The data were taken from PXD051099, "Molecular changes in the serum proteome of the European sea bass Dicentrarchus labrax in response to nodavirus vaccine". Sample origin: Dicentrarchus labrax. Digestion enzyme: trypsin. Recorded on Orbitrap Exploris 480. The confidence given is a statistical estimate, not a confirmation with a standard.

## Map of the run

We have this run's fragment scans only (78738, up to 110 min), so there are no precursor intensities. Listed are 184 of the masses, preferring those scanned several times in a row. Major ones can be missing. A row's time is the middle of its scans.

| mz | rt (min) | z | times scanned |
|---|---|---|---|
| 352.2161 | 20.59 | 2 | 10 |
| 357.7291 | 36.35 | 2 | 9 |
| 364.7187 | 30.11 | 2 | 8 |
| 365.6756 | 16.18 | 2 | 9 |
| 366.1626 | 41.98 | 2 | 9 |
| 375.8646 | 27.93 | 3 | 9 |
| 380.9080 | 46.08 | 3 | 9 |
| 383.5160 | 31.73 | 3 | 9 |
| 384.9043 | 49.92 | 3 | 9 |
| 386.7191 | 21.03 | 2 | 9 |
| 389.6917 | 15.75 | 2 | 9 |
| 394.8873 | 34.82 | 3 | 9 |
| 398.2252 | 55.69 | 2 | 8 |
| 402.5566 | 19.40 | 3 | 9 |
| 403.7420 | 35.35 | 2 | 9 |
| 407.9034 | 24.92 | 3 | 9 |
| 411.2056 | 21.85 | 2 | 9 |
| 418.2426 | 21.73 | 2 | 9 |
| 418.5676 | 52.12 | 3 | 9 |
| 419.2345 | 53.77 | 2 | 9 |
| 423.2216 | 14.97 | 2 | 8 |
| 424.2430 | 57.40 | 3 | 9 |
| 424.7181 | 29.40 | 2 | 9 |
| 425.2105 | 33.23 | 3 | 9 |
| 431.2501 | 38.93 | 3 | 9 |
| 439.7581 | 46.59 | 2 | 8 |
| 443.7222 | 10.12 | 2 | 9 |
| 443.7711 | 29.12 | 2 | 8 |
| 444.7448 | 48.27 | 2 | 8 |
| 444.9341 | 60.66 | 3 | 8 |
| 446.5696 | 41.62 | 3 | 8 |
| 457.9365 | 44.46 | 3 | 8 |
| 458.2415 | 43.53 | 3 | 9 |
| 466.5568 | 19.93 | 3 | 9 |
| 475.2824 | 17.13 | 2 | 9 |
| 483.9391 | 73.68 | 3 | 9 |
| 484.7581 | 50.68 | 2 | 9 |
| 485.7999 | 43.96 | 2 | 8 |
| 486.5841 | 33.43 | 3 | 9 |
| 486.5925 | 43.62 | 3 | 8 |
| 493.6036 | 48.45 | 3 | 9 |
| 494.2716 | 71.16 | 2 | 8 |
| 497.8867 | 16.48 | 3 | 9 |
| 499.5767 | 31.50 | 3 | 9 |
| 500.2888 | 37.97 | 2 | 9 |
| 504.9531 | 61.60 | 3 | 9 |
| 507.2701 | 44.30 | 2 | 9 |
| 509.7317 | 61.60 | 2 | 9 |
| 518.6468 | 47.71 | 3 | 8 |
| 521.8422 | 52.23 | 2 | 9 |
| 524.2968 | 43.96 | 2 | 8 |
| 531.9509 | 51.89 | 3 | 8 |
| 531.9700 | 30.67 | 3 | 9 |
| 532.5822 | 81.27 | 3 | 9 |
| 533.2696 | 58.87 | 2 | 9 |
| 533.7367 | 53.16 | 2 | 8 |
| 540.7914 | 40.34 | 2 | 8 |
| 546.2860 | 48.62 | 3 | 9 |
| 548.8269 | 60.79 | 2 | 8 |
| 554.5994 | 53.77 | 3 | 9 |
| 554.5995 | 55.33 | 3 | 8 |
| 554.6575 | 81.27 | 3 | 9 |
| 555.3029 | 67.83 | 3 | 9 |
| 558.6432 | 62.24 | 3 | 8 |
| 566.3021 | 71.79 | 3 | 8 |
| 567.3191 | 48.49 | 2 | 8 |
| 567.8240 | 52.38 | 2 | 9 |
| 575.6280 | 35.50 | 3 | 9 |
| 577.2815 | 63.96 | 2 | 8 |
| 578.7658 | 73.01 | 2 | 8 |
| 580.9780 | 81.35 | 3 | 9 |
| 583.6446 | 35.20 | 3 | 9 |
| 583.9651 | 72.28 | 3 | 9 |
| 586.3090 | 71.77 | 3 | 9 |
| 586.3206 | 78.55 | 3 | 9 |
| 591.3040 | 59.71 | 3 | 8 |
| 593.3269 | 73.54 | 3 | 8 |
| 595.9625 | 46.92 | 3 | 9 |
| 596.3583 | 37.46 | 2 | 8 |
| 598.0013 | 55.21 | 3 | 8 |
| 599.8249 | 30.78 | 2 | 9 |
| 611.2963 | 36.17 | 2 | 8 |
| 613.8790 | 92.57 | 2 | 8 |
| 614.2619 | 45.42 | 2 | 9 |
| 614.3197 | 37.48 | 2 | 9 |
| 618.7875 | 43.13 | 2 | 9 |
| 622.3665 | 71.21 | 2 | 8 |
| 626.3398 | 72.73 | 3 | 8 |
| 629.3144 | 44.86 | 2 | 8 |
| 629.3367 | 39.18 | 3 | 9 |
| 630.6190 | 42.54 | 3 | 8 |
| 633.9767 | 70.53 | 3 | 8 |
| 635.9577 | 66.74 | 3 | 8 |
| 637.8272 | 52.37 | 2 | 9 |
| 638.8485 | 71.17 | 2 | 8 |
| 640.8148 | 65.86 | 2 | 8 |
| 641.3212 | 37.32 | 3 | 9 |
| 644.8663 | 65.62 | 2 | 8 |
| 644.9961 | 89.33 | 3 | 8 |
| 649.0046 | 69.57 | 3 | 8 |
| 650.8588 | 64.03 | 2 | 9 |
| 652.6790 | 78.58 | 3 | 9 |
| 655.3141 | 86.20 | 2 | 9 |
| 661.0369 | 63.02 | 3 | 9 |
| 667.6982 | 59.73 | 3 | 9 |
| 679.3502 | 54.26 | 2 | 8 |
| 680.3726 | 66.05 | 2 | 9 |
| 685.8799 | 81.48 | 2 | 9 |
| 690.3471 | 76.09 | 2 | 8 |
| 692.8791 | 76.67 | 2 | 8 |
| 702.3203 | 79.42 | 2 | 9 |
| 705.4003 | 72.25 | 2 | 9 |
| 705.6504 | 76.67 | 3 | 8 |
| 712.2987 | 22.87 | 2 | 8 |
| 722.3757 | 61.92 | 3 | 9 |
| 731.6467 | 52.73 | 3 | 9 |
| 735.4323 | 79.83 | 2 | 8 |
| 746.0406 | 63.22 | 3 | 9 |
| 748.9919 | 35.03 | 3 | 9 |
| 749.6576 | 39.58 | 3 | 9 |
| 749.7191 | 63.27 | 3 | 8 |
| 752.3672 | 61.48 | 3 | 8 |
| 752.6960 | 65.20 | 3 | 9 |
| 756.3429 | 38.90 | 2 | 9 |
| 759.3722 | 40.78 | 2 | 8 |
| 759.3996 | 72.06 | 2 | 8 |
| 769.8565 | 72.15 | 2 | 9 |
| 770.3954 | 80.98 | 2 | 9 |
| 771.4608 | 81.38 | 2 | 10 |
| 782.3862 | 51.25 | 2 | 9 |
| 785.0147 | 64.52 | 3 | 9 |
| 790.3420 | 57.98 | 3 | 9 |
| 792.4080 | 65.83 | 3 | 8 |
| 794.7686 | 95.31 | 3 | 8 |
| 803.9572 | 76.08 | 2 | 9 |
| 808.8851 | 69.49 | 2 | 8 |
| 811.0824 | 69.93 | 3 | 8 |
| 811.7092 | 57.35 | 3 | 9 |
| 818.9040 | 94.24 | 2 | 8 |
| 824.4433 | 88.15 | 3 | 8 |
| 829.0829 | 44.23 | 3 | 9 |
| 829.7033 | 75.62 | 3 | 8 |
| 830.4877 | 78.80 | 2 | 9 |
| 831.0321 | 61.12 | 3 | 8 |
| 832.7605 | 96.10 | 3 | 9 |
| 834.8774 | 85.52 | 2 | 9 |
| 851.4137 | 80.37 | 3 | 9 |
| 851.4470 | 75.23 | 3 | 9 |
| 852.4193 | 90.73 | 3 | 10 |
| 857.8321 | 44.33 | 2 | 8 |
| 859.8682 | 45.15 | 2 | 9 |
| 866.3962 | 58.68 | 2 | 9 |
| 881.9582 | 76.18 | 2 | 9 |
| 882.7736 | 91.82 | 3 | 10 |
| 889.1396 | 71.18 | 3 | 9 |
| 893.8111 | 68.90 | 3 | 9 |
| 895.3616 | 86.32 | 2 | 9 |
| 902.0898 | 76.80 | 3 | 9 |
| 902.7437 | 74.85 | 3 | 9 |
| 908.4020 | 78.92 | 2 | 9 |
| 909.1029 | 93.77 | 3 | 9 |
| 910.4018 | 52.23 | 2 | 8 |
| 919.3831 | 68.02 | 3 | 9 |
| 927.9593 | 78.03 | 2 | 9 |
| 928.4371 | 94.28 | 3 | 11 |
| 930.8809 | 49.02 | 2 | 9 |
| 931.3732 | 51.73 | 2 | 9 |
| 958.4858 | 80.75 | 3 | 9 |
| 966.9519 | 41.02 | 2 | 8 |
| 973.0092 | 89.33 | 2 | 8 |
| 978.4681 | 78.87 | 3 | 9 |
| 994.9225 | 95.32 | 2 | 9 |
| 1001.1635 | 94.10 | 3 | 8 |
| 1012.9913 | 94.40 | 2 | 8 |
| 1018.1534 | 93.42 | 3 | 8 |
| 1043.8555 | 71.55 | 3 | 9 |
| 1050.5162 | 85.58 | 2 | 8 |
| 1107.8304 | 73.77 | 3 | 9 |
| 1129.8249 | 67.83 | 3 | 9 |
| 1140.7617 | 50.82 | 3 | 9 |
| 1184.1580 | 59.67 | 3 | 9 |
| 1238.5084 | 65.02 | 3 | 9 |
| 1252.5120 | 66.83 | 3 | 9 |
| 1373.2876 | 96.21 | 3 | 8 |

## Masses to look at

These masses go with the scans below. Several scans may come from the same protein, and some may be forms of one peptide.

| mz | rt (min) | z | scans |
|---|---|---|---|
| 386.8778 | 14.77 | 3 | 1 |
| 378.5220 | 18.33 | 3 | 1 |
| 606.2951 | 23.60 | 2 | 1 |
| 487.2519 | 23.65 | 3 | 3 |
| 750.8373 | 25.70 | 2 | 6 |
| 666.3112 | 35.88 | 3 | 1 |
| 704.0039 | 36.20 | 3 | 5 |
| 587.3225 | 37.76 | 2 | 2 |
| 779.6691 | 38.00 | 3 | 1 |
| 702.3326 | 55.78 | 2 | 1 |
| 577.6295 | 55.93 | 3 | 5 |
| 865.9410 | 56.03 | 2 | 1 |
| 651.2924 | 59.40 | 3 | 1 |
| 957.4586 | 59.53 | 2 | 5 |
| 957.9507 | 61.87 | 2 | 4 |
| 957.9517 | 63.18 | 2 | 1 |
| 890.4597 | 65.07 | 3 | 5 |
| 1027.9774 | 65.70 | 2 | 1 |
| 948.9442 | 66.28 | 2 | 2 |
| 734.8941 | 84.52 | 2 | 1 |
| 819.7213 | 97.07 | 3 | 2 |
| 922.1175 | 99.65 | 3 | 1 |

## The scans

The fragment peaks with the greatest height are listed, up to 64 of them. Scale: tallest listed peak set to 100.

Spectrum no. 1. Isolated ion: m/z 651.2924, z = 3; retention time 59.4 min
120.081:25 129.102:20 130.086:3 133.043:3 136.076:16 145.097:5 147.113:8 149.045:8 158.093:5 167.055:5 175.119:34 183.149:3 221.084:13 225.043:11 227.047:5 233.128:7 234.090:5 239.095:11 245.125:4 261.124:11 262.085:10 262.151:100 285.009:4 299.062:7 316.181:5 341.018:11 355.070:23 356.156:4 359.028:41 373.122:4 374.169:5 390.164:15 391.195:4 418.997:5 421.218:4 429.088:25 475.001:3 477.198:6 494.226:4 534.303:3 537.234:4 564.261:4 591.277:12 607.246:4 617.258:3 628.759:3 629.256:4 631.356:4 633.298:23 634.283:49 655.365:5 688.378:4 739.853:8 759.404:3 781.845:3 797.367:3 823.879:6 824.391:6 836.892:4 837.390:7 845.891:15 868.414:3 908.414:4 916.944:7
Annotated peaks:
147.11 → y1
908.41 → y8
739.85 → y13++
797.37 → y14++
845.89 → y15++
564.26 → y15+++
262.09 → b2
129.10 → y1-H2O
130.09 → y1-NH3
836.89 → y15-H2O++
837.39 → y15-NH3++
234.09 → a2
133.04 → immonium C(cam)
Candidate sequences: {"TC[Carbamidomethyl]PDC[Carbamidomethyl]PTVIDLNGPQVK + a potassium ion in place of a proton (+37.956 Da) (site open)": "35%"}

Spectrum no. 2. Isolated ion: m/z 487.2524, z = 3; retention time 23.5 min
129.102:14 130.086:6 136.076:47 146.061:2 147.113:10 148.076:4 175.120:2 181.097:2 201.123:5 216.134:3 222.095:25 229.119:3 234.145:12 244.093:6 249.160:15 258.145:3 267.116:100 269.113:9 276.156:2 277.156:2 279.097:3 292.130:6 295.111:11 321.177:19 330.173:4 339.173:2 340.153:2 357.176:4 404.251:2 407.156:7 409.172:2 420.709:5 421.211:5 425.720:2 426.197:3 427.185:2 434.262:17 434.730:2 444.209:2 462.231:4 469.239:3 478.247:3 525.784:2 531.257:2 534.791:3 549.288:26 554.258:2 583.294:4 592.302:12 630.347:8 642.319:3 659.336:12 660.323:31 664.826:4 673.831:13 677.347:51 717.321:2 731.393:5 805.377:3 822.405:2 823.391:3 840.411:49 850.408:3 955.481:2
Annotated peaks:
147.11 → y1
276.16 → y2
404.25 → y3
630.35 → y5
731.39 → y6
434.73 → y7++
955.48 → y8
478.25 → y8++
534.79 → y9++
673.83 → y11++
277.16 → b2
592.30 → b5
129.10 → y1-H2O
130.09 → y1-NH3
258.15 → y2-H2O
425.72 → y7-H2O++
469.24 → y8-H2O++
525.78 → y9-H2O++
583.29 → y10-H2O++
664.83 → y11-H2O++
249.16 → a2
136.08 → immonium Y
Candidate sequences: {"LYDLSHTPEKEK": "99%"}
Another precursor seems to contribute: MYQDLSSK, charge 2, m/z 486.23; its peaks: y2 234.15, b2 295.11, y3 321.18, y4 434.26, y5 549.29, y6 677.35, y7 840.41

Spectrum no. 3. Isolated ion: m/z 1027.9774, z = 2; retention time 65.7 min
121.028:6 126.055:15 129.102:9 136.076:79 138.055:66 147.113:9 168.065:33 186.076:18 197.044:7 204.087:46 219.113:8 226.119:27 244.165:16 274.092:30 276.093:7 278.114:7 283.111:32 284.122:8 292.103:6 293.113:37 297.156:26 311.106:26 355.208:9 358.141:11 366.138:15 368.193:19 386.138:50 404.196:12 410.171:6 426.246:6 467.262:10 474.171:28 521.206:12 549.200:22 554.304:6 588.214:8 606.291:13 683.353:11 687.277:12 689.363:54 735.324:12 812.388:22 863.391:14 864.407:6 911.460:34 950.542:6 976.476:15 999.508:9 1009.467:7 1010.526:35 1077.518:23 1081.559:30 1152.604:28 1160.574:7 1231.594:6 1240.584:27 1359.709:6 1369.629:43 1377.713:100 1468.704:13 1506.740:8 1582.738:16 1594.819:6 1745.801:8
Annotated peaks:
147.11 → y1
355.21 → y3
426.25 → y4
554.30 → y5
683.35 → y6
812.39 → y7
911.46 → y8
1010.53 → y9
1081.56 → y10
1152.60 → y11
1377.71 → y13
689.36 → y13++
1506.74 → y14
386.14 → b3
549.20 → b4
129.10 → y1-H2O
1359.71 → y13-H2O
358.14 → a3
521.21 → a4
297.16 → int. PQA
368.19 → int. PQAA
467.26 → int. PQAAV
136.08 → immonium Y
Candidate sequences: {"C[Pyro-carbamidomethyl]EIYEPQAAVVEEQAHAK": "65%"}

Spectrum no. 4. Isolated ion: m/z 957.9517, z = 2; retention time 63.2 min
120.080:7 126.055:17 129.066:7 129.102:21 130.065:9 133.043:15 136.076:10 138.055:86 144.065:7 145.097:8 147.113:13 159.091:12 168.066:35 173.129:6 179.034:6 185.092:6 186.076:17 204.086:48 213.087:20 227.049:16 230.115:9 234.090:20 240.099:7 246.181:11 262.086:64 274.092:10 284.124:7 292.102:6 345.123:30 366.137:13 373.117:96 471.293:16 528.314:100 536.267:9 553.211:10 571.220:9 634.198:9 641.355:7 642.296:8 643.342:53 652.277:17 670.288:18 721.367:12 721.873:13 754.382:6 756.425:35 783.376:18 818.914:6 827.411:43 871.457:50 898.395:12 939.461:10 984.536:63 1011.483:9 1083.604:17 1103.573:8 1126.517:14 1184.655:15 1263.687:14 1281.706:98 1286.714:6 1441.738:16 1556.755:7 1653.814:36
Annotated peaks:
147.11 → y1
246.18 → y2
471.29 → y4
528.31 → y5
643.34 → y6
756.43 → y7
871.46 → y8
984.54 → y9
1083.60 → y10
1184.66 → y11
1281.71 → y12
641.36 → y12++
1441.74 → y13
721.37 → y13++
1556.76 → y14
1653.81 → y15
827.41 → y15++
262.09 → b2
634.20 → b5
129.10 → y1-H2O
1263.69 → y12-H2O
234.09 → a2
185.09 → int. PD-CO
213.09 → int. PD
373.12 → int. C[Carbamidomethyl]PD
571.22 → int. PDC[Carbamidomethyl]PT
670.29 → int. PDC[Carbamidomethyl]PTV
133.04 → immonium C(cam)
721.87 → y13++ isotope
Candidate sequences: {"TC[Carbamidomethyl]PDC[Carbamidomethyl]PTVIDLN[Deamidated]GPQVK": "99%"}

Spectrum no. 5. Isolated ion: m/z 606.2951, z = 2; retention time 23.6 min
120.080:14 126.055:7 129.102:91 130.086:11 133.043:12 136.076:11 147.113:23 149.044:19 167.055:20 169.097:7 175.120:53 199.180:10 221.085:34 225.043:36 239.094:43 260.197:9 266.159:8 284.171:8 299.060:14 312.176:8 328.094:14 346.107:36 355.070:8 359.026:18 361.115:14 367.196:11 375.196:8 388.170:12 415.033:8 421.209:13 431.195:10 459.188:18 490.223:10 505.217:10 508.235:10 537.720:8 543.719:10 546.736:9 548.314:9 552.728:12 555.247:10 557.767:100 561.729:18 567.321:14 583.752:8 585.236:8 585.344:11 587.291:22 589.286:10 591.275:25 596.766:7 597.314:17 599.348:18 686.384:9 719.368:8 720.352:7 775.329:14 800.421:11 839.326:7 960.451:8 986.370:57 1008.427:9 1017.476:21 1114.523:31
Annotated peaks:
175.12 → y1
599.35 → y5
686.38 → y6
800.42 → y7
960.45 → y8
1017.48 → y9
1114.52 → y10
557.77 → y10++
839.33 → b8
133.04 → immonium C(cam)
Candidate sequences: {"PPGC[Carbamidomethyl]NSPEVVR": "99%"}

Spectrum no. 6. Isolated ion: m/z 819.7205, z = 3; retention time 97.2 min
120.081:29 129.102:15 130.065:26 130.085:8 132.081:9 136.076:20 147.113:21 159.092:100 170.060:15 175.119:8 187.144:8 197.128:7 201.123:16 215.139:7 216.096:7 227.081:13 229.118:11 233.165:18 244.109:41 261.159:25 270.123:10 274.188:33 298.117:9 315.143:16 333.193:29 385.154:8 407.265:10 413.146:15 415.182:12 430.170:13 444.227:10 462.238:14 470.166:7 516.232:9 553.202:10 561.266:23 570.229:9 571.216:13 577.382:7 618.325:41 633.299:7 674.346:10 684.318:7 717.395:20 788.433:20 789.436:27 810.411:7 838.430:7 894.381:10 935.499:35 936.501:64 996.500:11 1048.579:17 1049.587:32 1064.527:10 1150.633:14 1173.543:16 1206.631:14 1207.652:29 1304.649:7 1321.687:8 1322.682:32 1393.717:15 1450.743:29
Annotated peaks:
147.11 → y1
838.43 → y7
996.50 → y9
229.12 → b2
415.18 → b4
129.10 → y1-H2O
130.09 → y1-NH3
201.12 → a2
136.08 → immonium Y
Candidate sequences: {"DIADVPVYGEC[Carbamidomethyl]EISAYVDSQVK": "60%"}
Another precursor seems to contribute: WGADGTIFAVGVEWK, charge 2, m/z 818.41; its peaks: b2 244.11, b3 315.14, y2 333.19, b4 430.17, y3 462.24, y5 618.33, y6 717.40, y7 788.43, y8 935.50, y9 1048.58

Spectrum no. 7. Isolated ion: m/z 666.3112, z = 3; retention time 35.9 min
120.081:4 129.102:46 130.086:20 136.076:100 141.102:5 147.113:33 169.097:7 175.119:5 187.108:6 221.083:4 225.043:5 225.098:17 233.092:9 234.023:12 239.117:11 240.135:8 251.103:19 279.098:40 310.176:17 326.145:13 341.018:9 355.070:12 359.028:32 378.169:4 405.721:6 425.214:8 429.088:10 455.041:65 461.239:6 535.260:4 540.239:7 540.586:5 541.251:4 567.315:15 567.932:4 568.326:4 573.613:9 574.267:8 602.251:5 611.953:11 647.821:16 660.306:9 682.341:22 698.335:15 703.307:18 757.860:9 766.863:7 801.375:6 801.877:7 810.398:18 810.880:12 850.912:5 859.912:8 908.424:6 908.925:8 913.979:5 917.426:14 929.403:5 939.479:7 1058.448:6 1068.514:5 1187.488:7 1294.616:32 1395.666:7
Annotated peaks:
147.11 → y1
310.18 → y2
567.32 → y5
682.34 → y6
405.72 → y7++
939.48 → y8
1068.51 → y9
1294.62 → y11
647.82 → y11++
1395.67 → y12
698.34 → y12++
766.86 → y13++
859.91 → y15++
573.61 → y15+++
917.43 → y16++
611.95 → y16+++
279.10 → b2
378.17 → b3
602.25 → b5
703.31 → b6
929.40 → b8
1058.45 → b9
1187.49 → b10
129.10 → y1-H2O
130.09 → y1-NH3
461.24 → y8-H2O++
757.86 → y13-H2O++
801.38 → y14-H2O++
801.88 → y14-NH3++
850.91 → y15-H2O++
908.42 → y16-H2O++
908.93 → y16-NH3++
251.10 → a2
660.31 → parent-H2O+++
169.10 → int. VS-H2O
187.11 → int. VS
225.10 → int. SH
326.15 → int. SHT
425.21 → int. VSHT
136.08 → immonium Y
Candidate sequences: {"YDVSHTPEEEKDGSLYK": "99%"}

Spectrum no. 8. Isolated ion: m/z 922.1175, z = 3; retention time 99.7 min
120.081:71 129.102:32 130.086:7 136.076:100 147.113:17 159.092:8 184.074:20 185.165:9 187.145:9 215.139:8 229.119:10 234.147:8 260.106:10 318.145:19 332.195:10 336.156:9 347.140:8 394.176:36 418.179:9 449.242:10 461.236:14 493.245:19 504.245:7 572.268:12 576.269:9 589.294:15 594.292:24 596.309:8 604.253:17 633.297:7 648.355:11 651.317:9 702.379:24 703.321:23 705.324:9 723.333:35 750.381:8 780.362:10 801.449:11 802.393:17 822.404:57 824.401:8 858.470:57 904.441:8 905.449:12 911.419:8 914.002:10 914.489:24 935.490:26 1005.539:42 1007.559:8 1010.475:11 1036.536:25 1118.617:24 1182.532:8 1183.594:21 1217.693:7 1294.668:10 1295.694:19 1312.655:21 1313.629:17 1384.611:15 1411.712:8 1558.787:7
Annotated peaks:
147.11 → y1
234.15 → y2
394.18 → y3
493.25 → y4
594.29 → y5
723.33 → y6
822.40 → y7
935.49 → y8
1036.54 → y9
1183.59 → y10
1312.66 → y11
1411.71 → y12
1558.79 → y13
418.18 → b4
604.25 → b5
703.32 → b6
802.39 → b7
129.10 → y1-H2O
130.09 → y1-NH3
705.32 → y6-H2O
187.15 → int. TI-CO
215.14 → int. TI
229.12 → int. VE
260.11 → int. MQ
347.14 → int. SMQ
120.08 → immonium F
136.08 → immonium Y
159.09 → immonium W
Candidate sequences: {"ASMQWVVGPSYFVEFTIVETVC[Carbamidomethyl]SK": "99%"}
Another precursor seems to contribute: ATYLFGEEVNGMAYVLFGVIQEGQK, charge 3, m/z 921.80; its peaks: y3 332.20, b3 336.16, b4 449.24, y4 461.24, y5 589.29, b5 596.31, y6 702.38, y7 801.45, y8 858.47, b8 911.42, y9 1005.54, y10 1118.62, y11 1217.69

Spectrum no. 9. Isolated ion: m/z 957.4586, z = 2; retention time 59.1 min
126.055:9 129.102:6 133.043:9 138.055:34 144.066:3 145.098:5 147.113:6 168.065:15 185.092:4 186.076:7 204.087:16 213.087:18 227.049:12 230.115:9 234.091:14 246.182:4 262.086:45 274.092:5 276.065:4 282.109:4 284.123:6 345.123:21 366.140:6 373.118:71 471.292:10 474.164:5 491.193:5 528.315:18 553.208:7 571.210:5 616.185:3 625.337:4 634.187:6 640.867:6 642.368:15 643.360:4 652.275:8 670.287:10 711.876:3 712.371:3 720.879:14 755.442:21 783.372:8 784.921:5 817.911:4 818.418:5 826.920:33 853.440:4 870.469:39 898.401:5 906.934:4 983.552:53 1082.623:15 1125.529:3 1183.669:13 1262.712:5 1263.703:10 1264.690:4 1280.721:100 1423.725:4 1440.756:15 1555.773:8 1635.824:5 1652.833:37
Relative to scan 4, this peptide measures about 0.99 Da lighter. The peaks in common include that scan's b2, y1, y2, y4 and y5. Moved by the same mass: that scan's y7 to 755.44, y8 to 870.47, y9 to 983.55, y10 to 1082.62, y11 to 1183.67.
Annotated peaks:
147.11 → y1
246.18 → y2
471.29 → y4
528.32 → y5
755.44 → y7
870.47 → y8
983.55 → y9
1082.62 → y10
1183.67 → y11
1280.72 → y12
640.87 → y12++
1440.76 → y13
720.88 → y13++
1555.77 → y14
1652.83 → y15
826.92 → y15++
906.93 → y16++
262.09 → b2
474.16 → b4
129.10 → y1-H2O
625.34 → y6-NH3
853.44 → y8-NH3
1262.71 → y12-H2O
1263.70 → y12-NH3
1423.73 → y13-NH3
711.88 → y13-H2O++
712.37 → y13-NH3++
817.91 → y15-H2O++
616.19 → b5-H2O
234.09 → a2
185.09 → int. PD-CO
213.09 → int. PD
276.07 → int. DC[Carbamidomethyl]
373.12 → int. C[Carbamidomethyl]PD
670.29 → int. PDC[Carbamidomethyl]PTV
133.04 → immonium C(cam)
818.42 → y15-H2O++ isotope
Candidate sequences: {"TC[Carbamidomethyl]PDC[Carbamidomethyl]PTVIDLNGPQVK": "99%"}

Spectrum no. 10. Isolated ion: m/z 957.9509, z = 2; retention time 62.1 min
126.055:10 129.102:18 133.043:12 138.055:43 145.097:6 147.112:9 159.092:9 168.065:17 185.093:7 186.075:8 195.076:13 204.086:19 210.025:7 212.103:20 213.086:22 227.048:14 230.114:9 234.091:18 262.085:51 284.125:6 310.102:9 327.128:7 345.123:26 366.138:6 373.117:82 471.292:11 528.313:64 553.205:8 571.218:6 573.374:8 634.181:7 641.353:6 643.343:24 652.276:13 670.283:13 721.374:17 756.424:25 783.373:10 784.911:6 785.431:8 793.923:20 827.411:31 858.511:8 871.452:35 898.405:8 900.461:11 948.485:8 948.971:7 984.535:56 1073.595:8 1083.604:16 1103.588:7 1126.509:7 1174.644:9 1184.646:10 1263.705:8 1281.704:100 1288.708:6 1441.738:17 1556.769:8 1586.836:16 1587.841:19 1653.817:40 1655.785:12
The same precursor as scan 4. The peaks in common include scan 4's y11, y12, y12++, y13, y13++, y14, y15 and y15++.
Annotated peaks:
147.11 → y1
471.29 → y4
528.31 → y5
643.34 → y6
756.42 → y7
871.45 → y8
984.54 → y9
1083.60 → y10
1184.65 → y11
1281.70 → y12
641.35 → y12++
1441.74 → y13
721.37 → y13++
1556.77 → y14
1653.82 → y15
827.41 → y15++
262.09 → b2
129.10 → y1-H2O
234.09 → a2
185.09 → int. PD-CO
213.09 → int. PD
373.12 → int. C[Carbamidomethyl]PD
571.22 → int. PDC[Carbamidomethyl]PT
670.28 → int. PDC[Carbamidomethyl]PTV
133.04 → immonium C(cam)
Candidate sequences: {"TC[Carbamidomethyl]PDC[Carbamidomethyl]PTVIDLN[Deamidated]GPQVK": "99%"}

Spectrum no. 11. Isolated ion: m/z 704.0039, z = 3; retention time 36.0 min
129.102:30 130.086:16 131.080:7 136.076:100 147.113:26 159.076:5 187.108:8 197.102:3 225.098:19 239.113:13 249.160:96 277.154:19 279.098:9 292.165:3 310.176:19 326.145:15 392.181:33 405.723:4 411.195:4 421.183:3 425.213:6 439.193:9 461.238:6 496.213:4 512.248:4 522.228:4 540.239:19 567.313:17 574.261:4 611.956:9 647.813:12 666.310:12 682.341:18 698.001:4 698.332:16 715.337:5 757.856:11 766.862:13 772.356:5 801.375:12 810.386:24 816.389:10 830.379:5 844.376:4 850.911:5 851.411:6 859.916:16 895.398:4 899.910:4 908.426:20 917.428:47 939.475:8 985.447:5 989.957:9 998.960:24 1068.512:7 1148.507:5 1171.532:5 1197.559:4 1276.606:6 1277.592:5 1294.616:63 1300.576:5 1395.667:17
Compared with scan 7, the neutral mass is about 113.08 Da heavier. Shared peaks include scan 7's y11, y11++, y12, y12++, y13++, y15++, y16++ and y16+++. Shifted by that mass: that scan's b2 to 392.18 (b3 here), b5 to 715.34 (b6 here), b6 to 816.39 (b7 here), b9 to 1171.53 (b10 here), b10 to 1300.58 (b11 here).
Annotated peaks:
147.11 → y1
310.18 → y2
567.31 → y5
682.34 → y6
405.72 → y7++
939.48 → y8
1068.51 → y9
1197.56 → y10
1294.62 → y11
647.81 → y11++
1395.67 → y12
698.33 → y12++
766.86 → y13++
810.39 → y14++
859.92 → y15++
917.43 → y16++
611.96 → y16+++
998.96 → y17++
666.31 → y17+++
277.15 → b2
392.18 → b3
715.34 → b6
816.39 → b7
1171.53 → b10
1300.58 → b11
772.36 → b13++
844.38 → b15++
129.10 → y1-H2O
130.09 → y1-NH3
292.17 → y2-H2O
461.24 → y8-H2O++
1276.61 → y11-H2O
1277.59 → y11-NH3
757.86 → y13-H2O++
801.38 → y14-H2O++
850.91 → y15-H2O++
851.41 → y15-NH3++
908.43 → y16-H2O++
989.96 → y17-H2O++
249.16 → a2
698.00 → parent-H2O+++
187.11 → int. VS
197.10 → int. SH-CO
225.10 → int. SH
239.11 → int. HT
279.10 → int. YD
326.15 → int. SHT
425.21 → int. VSHT
439.19 → int. DVSH
136.08 → immonium Y
Candidate sequences: {"LYDVSHTPEEEKDGSLYK": "99%"}

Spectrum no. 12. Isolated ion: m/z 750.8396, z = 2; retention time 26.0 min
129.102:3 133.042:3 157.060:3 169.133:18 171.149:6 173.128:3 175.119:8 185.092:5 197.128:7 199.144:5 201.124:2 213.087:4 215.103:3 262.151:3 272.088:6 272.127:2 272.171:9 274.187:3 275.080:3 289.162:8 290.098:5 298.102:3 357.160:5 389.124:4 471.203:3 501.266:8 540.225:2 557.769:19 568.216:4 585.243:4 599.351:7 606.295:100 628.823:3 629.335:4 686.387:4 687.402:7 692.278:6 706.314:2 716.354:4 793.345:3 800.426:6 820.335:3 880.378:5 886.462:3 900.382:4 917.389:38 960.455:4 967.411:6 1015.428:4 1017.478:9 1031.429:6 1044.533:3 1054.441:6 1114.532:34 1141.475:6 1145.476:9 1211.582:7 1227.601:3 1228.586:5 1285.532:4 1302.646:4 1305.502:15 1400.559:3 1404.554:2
Against scan 5, the neutral mass is about 289.09 Da heavier. Shared peaks include scan 5's y1, y5, y6, y7, y8, y9, y10 and y10++.
Annotated peaks:
175.12 → y1
274.19 → y2
599.35 → y5
686.39 → y6
800.43 → y7
960.46 → y8
1017.48 → y9
1114.53 → y10
557.77 → y10++
1211.58 → y11
606.30 → y11++
290.10 → b3
157.06 → b2-H2O
272.09 → b3-H2O
171.15 → int. VV-CO
185.09 → int. SP
199.14 → int. VV
213.09 → int. DP
275.08 → int. C[Carbamidomethyl]N
133.04 → immonium C(cam)
Candidate sequences: {"SSDPPGC[Carbamidomethyl]NSPEVVR": "99%"}

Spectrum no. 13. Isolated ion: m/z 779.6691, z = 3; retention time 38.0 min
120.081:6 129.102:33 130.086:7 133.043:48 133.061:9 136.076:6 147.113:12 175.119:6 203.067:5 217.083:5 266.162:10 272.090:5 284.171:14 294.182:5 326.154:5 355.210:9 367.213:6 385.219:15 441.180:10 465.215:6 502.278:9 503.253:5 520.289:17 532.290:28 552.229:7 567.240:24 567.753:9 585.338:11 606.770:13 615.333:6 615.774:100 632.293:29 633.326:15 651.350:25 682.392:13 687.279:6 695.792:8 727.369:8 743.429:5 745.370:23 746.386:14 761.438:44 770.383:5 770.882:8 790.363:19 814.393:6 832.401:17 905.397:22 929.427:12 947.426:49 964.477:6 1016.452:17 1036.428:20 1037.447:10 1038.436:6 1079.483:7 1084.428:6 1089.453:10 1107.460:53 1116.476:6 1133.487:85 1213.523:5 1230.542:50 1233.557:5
Annotated peaks:
147.11 → y1
284.17 → y2
355.21 → y3
502.28 → y4
790.36 → y6
905.40 → y7
1036.43 → y8
1133.49 → y9
567.24 → y9++
1230.54 → y10
615.77 → y10++
695.79 → y11++
503.25 → b5
632.29 → b6
745.37 → b7
832.40 → b8
947.43 → b9
1107.46 → b10
129.10 → y1-H2O
130.09 → y1-NH3
266.16 → y2-H2O
1116.48 → y9-NH3
1213.52 → y10-NH3
606.77 → y10-H2O++
687.28 → y11-NH3++
727.37 → b7-H2O
814.39 → b8-H2O
929.43 → b9-H2O
465.22 → b9-H2O++
1089.45 → b10-H2O
203.07 → int. SD
217.08 → int. TD
326.15 → int. PPM
441.18 → int. PPMD
120.08 → immonium F
133.04 → immonium C(cam)
Candidate sequences: {"KTDASELSDC[Carbamidomethyl]PPMDC[Carbamidomethyl]QFAHK": "99%"}

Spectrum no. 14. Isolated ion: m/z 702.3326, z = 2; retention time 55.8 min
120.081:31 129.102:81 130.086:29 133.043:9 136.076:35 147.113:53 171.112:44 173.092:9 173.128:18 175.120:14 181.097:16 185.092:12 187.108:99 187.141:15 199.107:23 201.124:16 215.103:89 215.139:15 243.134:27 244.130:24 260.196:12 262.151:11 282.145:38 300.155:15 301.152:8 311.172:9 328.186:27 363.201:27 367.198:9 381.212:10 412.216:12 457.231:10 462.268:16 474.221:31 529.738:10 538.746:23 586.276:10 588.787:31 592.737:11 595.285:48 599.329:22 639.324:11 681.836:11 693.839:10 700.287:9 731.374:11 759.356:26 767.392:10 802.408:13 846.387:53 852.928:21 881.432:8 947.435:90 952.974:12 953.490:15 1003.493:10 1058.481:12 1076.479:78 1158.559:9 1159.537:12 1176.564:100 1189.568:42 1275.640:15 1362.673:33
Annotated peaks:
175.12 → y1
262.15 → y2
363.20 → y3
462.27 → y4
599.33 → y5
759.36 → y6
846.39 → y7
947.44 → y8
474.22 → y8++
1076.48 → y9
538.75 → y9++
1189.57 → y10
595.29 → y10++
215.10 → b2
328.19 → b3
457.23 → b4
1058.48 → y9-H2O
529.74 → y9-H2O++
586.28 → y10-H2O++
187.11 → a2
173.13 → int. VT-CO
201.12 → int. VT
215.14 → int. LE-CO
243.13 → int. LE
133.04 → immonium C(cam)
Candidate sequences: {"DVLETSC[Carbamidomethyl]HVTSR": "99%"}

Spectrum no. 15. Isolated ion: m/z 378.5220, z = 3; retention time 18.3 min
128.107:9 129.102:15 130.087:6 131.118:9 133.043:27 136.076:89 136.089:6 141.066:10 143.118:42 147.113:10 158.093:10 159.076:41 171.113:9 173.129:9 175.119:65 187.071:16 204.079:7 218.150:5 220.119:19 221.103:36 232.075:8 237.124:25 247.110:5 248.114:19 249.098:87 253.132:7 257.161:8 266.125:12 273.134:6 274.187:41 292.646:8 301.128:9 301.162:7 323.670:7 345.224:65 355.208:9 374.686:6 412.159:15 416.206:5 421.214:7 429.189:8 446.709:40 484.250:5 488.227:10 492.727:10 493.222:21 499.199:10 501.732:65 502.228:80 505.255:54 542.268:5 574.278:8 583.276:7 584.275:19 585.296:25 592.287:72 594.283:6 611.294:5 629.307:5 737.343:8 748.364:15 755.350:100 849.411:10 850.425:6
Annotated peaks:
175.12 → y1
274.19 → y2
345.22 → y3
505.26 → y4
253.13 → y4++
592.29 → y5
755.35 → y6
446.71 → y7++
542.27 → b4
629.31 → b5
158.09 → y1-NH3
257.16 → y2-NH3
488.23 → y4-NH3
574.28 → y5-H2O
737.34 → y6-H2O
501.73 → y8-H2O++
502.23 → y8-NH3++
611.29 → b5-H2O
143.12 → int. AV-CO
171.11 → int. AV
204.08 → int. C[Carbamidomethyl]A-CO
232.08 → int. C[Carbamidomethyl]A
266.13 → int. QH
273.13 → int. HY-CO
301.13 → int. HY
429.19 → int. QHY
133.04 → immonium C(cam)
136.08 → immonium Y
Candidate sequences: {"LQHYSC[Carbamidomethyl]AVR": "99%"}

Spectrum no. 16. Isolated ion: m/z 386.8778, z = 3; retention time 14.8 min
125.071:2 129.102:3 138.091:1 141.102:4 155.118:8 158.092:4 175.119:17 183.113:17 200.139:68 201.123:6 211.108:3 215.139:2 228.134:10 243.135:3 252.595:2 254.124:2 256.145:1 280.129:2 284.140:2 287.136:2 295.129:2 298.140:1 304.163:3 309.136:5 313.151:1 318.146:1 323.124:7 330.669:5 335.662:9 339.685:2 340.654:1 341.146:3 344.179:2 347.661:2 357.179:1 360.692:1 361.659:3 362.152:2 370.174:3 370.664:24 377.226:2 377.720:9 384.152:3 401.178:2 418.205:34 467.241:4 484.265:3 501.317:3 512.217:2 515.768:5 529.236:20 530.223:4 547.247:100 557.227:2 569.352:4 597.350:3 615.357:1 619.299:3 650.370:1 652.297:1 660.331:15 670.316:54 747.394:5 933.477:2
Annotated peaks:
175.12 → y1
619.30 → y5
747.39 → y6
933.48 → y7
467.24 → y7++
515.77 → y8++
344.18 → y8+++
158.09 → y1-NH3
Candidate sequences: {"KPWKQC[Carbamidomethyl]GVR": "90%"}

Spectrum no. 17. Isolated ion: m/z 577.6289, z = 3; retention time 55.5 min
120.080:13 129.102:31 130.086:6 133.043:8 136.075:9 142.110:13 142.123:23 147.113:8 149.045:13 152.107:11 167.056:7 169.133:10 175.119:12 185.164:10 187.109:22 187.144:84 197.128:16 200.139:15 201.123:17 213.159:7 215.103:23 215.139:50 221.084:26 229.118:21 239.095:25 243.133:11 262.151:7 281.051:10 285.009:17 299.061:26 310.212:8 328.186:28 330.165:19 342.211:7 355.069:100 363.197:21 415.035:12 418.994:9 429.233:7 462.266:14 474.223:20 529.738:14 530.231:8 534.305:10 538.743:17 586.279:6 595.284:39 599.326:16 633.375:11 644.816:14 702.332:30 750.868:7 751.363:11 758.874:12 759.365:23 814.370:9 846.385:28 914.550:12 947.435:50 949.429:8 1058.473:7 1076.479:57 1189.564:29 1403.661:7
Compared with scan 14, the neutral mass is about 327.21 Da heavier. Shared peaks include that scan's y5, y7, y8, y8++, y9, y9++, y10 and y10++.
Annotated peaks:
175.12 → y1
262.15 → y2
363.20 → y3
462.27 → y4
599.33 → y5
846.39 → y7
947.44 → y8
474.22 → y8++
1076.48 → y9
538.74 → y9++
1189.56 → y10
595.28 → y10++
644.82 → y11++
1403.66 → y12
702.33 → y12++
758.87 → y13++
215.14 → b2
1058.47 → y9-H2O
529.74 → y9-H2O++
530.23 → y9-NH3++
586.28 → y10-H2O++
197.13 → b2-H2O
310.21 → b3-H2O
187.14 → a2
185.16 → int. VL-CO
187.11 → int. DV-CO
201.12 → int. VT
213.16 → int. VL
215.10 → int. DV
229.12 → int. ID
243.13 → int. LE
328.19 → int. IDV
330.17 → int. TID
429.23 → int. TIDV
133.04 → immonium C(cam)
Candidate sequences: {"LTIDVLETSC[Carbamidomethyl]HVTSR": "99%"}

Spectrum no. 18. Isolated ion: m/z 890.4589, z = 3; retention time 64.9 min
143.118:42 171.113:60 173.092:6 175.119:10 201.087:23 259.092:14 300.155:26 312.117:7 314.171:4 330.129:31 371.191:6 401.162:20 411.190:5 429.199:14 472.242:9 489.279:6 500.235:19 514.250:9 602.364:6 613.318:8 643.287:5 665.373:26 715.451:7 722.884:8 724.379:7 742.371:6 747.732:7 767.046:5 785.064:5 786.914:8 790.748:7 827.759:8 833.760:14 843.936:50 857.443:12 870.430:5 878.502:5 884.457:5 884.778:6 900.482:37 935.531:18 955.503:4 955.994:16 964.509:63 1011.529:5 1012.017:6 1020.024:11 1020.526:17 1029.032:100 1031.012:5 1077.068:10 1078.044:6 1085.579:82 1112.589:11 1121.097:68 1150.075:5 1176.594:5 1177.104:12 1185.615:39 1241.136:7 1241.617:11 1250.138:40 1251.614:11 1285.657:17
Annotated peaks:
175.12 → y1
489.28 → y4
602.36 → y5
715.45 → y6
878.50 → y7
935.53 → y8
665.37 → y11++
722.88 → y12++
786.91 → y13++
843.94 → y14++
900.48 → y15++
964.51 → y16++
1029.03 → y17++
1085.58 → y18++
1121.10 → y19++
1185.62 → y20++
790.75 → y20+++
1250.14 → y21++
833.76 → y21+++
1285.66 → y22++
857.44 → y22+++
171.11 → b2
300.16 → b3
429.20 → b4
500.24 → b5
613.32 → b6
742.37 → b7
870.43 → b8
955.50 → y16-H2O++
955.99 → y16-NH3++
1020.02 → y17-H2O++
1020.53 → y17-NH3++
1077.07 → y18-NH3++
1112.59 → y19-NH3++
1176.59 → y20-H2O++
1177.10 → y20-NH3++
1241.14 → y21-H2O++
1241.62 → y21-NH3++
411.19 → b4-H2O
143.12 → a2
472.24 → a5
884.46 → parent-H2O+++
884.78 → parent-NH3+++
173.09 → int. AE-CO
201.09 → int. AE
259.09 → int. EE
312.12 → int. AEE-H2O
314.17 → int. EAL
330.13 → int. AEE
371.19 → int. LEQ
Candidate sequences: {"VAEEALEQINQDRTHGYILSLNR": "99%"}

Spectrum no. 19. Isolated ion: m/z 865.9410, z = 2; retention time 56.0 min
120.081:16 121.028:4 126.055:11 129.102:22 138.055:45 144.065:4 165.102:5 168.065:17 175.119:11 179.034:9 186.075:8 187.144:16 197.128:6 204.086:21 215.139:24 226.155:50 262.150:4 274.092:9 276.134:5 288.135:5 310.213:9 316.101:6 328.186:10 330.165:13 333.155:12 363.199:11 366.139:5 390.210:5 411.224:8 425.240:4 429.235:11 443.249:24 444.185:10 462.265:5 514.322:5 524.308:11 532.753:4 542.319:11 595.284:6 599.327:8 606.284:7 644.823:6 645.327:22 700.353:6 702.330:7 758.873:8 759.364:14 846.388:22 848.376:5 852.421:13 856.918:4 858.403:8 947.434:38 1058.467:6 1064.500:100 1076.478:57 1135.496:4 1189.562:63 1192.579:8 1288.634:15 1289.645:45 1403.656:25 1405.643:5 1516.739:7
Same neutral mass as scan 17, in a different charge state and at about the same time. The peaks in common include scan 17's y8, y9, y10, y10++, y11++, y12, y12++ and y13++.
Annotated peaks:
175.12 → y1
262.15 → y2
363.20 → y3
462.27 → y4
599.33 → y5
846.39 → y7
947.43 → y8
1076.48 → y9
1189.56 → y10
595.28 → y10++
1288.63 → y11
644.82 → y11++
1403.66 → y12
702.33 → y12++
1516.74 → y13
758.87 → y13++
215.14 → b2
443.25 → b4
542.32 → b5
1058.47 → y9-H2O
197.13 → b2-H2O
310.21 → b3-H2O
425.24 → b4-H2O
524.31 → b5-H2O
187.14 → a2
514.32 → a5
328.19 → int. IDV
330.17 → int. TID
429.24 → int. TIDV
Candidate sequences: {"LTIDVLETSC[Carbamidomethyl]HVTSR": "99%"}

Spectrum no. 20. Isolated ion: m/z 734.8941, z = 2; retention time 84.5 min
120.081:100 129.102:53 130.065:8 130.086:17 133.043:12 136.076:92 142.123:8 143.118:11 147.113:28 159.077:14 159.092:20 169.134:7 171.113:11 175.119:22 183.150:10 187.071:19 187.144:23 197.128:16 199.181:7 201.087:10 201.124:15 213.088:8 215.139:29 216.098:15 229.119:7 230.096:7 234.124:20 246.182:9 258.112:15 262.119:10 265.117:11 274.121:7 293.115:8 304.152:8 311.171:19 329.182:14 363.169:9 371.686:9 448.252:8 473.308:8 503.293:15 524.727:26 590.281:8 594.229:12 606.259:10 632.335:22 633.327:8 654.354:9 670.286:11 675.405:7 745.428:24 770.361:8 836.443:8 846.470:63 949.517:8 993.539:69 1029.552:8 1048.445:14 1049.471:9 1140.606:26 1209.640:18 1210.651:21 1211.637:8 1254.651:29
Annotated peaks:
175.12 → y1
503.29 → y4
632.34 → y5
745.43 → y6
846.47 → y7
993.54 → y8
1140.61 → y9
1254.65 → y10
215.14 → b2
329.18 → b3
197.13 → b2-H2O
311.17 → b3-H2O
187.14 → a2
216.10 → int. TN
234.12 → int. NF-CO
262.12 → int. NF
363.17 → int. TNF
120.08 → immonium F
Candidate sequences: {"LTNFFTLENITR": "99%"}

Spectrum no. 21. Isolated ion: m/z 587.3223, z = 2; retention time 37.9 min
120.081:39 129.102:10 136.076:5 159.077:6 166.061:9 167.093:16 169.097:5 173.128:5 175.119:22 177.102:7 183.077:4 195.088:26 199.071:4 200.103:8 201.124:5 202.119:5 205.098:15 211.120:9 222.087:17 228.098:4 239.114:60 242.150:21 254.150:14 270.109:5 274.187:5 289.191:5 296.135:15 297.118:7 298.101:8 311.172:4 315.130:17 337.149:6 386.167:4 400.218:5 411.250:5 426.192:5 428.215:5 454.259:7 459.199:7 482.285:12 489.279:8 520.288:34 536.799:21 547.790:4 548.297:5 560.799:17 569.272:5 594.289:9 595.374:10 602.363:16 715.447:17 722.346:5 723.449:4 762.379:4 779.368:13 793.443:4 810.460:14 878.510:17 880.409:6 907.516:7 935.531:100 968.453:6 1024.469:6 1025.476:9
Against scan 18, the neutral mass is about 1495.72 Da lighter. The peaks in common include scan 18's y1, y4, y5, y6, y7 and y8.
Annotated peaks:
175.12 → y1
489.28 → y4
602.36 → y5
715.45 → y6
878.51 → y7
935.53 → y8
536.80 → y9++
239.11 → b2
296.14 → b3
459.20 → b4
211.12 → a2
136.08 → immonium Y
Candidate sequences: {"THGYILSLNR": "99%"}
Another precursor seems to contribute: FGSTGSDPTFR, charge 2, m/z 586.27; its peaks: b2 205.10, y4 520.29, y6 722.35, y7 779.37, y10 1024.47

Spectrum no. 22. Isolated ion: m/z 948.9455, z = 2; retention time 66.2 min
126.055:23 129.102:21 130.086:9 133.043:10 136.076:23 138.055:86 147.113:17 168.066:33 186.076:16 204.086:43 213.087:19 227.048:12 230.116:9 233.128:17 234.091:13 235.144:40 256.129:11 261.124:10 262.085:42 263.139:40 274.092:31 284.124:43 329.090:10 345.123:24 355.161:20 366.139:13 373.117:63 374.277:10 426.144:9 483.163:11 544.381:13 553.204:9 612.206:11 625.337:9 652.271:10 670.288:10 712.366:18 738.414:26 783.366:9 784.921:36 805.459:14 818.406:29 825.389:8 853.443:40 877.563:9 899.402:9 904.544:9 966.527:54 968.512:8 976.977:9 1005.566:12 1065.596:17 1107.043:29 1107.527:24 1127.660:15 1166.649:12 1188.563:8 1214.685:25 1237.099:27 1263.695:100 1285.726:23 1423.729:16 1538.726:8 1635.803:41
Annotated peaks:
147.11 → y1
625.34 → y6
738.41 → y7
853.44 → y8
966.53 → y9
1065.60 → y10
1166.65 → y11
1263.70 → y12
1423.73 → y13
712.37 → y13++
1635.80 → y15
818.41 → y15++
262.09 → b2
129.10 → y1-H2O
130.09 → y1-NH3
234.09 → a2
373.12 → int. C[Carbamidomethyl]PD
670.29 → int. PDC[Carbamidomethyl]PTV
133.04 → immonium C(cam)
Candidate sequences: {"TC[Carbamidomethyl]PDC[Carbamidomethyl]PTVIDLN[Ammonia-loss]GPQVK": "40%", "TC[Carbamidomethyl]PDC[Carbamidomethyl]PTVIDLNGPQ[Ammonia-loss]VK": "30%"}

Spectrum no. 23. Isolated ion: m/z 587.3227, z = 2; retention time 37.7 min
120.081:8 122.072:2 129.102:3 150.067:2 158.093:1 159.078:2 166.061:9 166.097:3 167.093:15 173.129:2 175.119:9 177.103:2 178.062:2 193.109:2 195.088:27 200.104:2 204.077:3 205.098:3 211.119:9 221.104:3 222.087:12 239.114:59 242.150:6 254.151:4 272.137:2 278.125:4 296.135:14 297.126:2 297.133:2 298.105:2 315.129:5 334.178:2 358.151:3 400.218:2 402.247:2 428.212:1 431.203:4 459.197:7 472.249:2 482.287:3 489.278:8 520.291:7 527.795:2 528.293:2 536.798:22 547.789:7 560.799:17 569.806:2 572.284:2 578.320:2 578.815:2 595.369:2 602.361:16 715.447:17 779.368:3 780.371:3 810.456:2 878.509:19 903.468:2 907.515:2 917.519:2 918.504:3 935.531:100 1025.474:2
Same precursor as scan 21 and at about the same time. The peaks in common include scan 21's b4, y1, y4, y5, y6, y7, y8 and y9++.
Annotated peaks:
175.12 → y1
402.25 → y3
489.28 → y4
602.36 → y5
715.45 → y6
878.51 → y7
935.53 → y8
536.80 → y9++
239.11 → b2
296.14 → b3
459.20 → b4
572.28 → b5
158.09 → y1-NH3
272.14 → y2-NH3
472.25 → y4-NH3
917.52 → y8-H2O
918.50 → y8-NH3
527.80 → y9-H2O++
221.10 → b2-H2O
278.13 → b3-H2O
334.18 → b6-H2O++
211.12 → a2
431.20 → a4
578.32 → parent-H2O++
578.82 → parent-NH3++
167.09 → int. HG-CO
195.09 → int. HG
358.15 → int. HGY
528.29 → y9-H2O++ isotope
Candidate sequences: {"THGYILSLNR": "99%"}

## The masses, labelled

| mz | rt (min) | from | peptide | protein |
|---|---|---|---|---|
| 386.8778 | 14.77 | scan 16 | KPWKQC[Carbamidomethyl]GVR | Cystatin fetuin-B-type domain-containing protein (A0A8C4H2J8) |
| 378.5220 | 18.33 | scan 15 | LQHYSC[Carbamidomethyl]AVR | a variant or close relative of Cystatin fetuin-B-type domain-containing protein (A0A8C4H2J8) |
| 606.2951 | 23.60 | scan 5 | PPGC[Carbamidomethyl]NSPEVVR | a variant or close relative of Cystatin fetuin-B-type domain-containing protein (A0A8C4H2J8) |
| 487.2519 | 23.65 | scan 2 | LYDLSHTPEKEK | a variant or close relative of Cystatin fetuin-B-type domain-containing protein (A0A8C4H2J8) |
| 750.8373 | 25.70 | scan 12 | SSDPPGC[Carbamidomethyl]NSPEVVR | a variant or close relative of Cystatin fetuin-B-type domain-containing protein (A0A8C4H2J8) |
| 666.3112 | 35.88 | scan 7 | YDVSHTPEEEKDGSLYK | Cystatin fetuin-B-type domain-containing protein (A0A8C4H2J8) |
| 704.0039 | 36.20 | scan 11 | LYDVSHTPEEEKDGSLYK | Cystatin fetuin-B-type domain-containing protein (A0A8C4H2J8) |
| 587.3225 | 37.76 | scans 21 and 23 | THGYILSLNR | Cystatin fetuin-B-type domain-containing protein (A0A8C4H2J8) |
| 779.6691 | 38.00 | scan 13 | KTDASELSDC[Carbamidomethyl]PPMDC[Carbamidomethyl]QFAHK | Cystatin fetuin-B-type domain-containing protein (A0A8C4H2J8) |
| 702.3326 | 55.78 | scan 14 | DVLETSC[Carbamidomethyl]HVTSR | Cystatin fetuin-B-type domain-containing protein (A0A8C4H2J8) |
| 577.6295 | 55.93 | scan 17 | LTIDVLETSC[Carbamidomethyl]HVTSR | Cystatin fetuin-B-type domain-containing protein (A0A8C4H2J8) |
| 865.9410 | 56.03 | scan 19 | LTIDVLETSC[Carbamidomethyl]HVTSR | Cystatin fetuin-B-type domain-containing protein (A0A8C4H2J8) |
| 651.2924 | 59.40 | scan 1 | TC[Carbamidomethyl]PDC[Carbamidomethyl]PTVIDLNGPQVK and a potassium ion in place of a proton (+37.956 Da), position not fixed by the fragments (only a guess) | Cystatin fetuin-B-type domain-containing protein (A0A8C4H2J8), if the peptide is right |
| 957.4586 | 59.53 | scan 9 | TC[Carbamidomethyl]PDC[Carbamidomethyl]PTVIDLNGPQVK | Cystatin fetuin-B-type domain-containing protein (A0A8C4H2J8) |
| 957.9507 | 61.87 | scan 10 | TC[Carbamidomethyl]PDC[Carbamidomethyl]PTVIDLN[Deamidated]GPQVK | Cystatin fetuin-B-type domain-containing protein (A0A8C4H2J8) |
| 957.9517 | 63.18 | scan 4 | TC[Carbamidomethyl]PDC[Carbamidomethyl]PTVIDLN[Deamidated]GPQVK | Cystatin fetuin-B-type domain-containing protein (A0A8C4H2J8) |
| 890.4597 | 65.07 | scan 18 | VAEEALEQINQDRTHGYILSLNR | Cystatin fetuin-B-type domain-containing protein (A0A8C4H2J8) |
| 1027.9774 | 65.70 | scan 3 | C[Pyro-carbamidomethyl]EIYEPQAAVVEEQAHAK (uncertain) | Cystatin fetuin-B-type domain-containing protein (A0A8C4H2J8), if the peptide is right |
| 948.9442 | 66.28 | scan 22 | TC[Carbamidomethyl]PDC[Carbamidomethyl]PTVIDLN[Ammonia-loss]GPQVK (only a guess) | Cystatin fetuin-B-type domain-containing protein (A0A8C4H2J8), if the peptide is right |
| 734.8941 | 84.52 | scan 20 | LTNFFTLENITR | Cystatin fetuin-B-type domain-containing protein (A0A8C4H2J8) |
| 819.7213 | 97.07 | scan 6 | DIADVPVYGEC[Carbamidomethyl]EISAYVDSQVK (uncertain) | a variant or close relative of Cystatin fetuin-B-type domain-containing protein (A0A8C4H2J8), if the peptide is right |
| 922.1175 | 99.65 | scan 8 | ASMQWVVGPSYFVEFTIVETVC[Carbamidomethyl]SK | Cystatin fetuin-B-type domain-containing protein (A0A8C4H2J8) |

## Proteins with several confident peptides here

- Scans 2, 4, 5, 7, 8, 9, 10, 11, 12, 13, 14, 15, 16, 17, 18, 19, 20, 21 and 23: 15 peptides of Cystatin fetuin-B-type domain-containing protein (A0A8C4H2J8) or of its close relatives. Scans 1, 3, 6 and 22 may belong here too.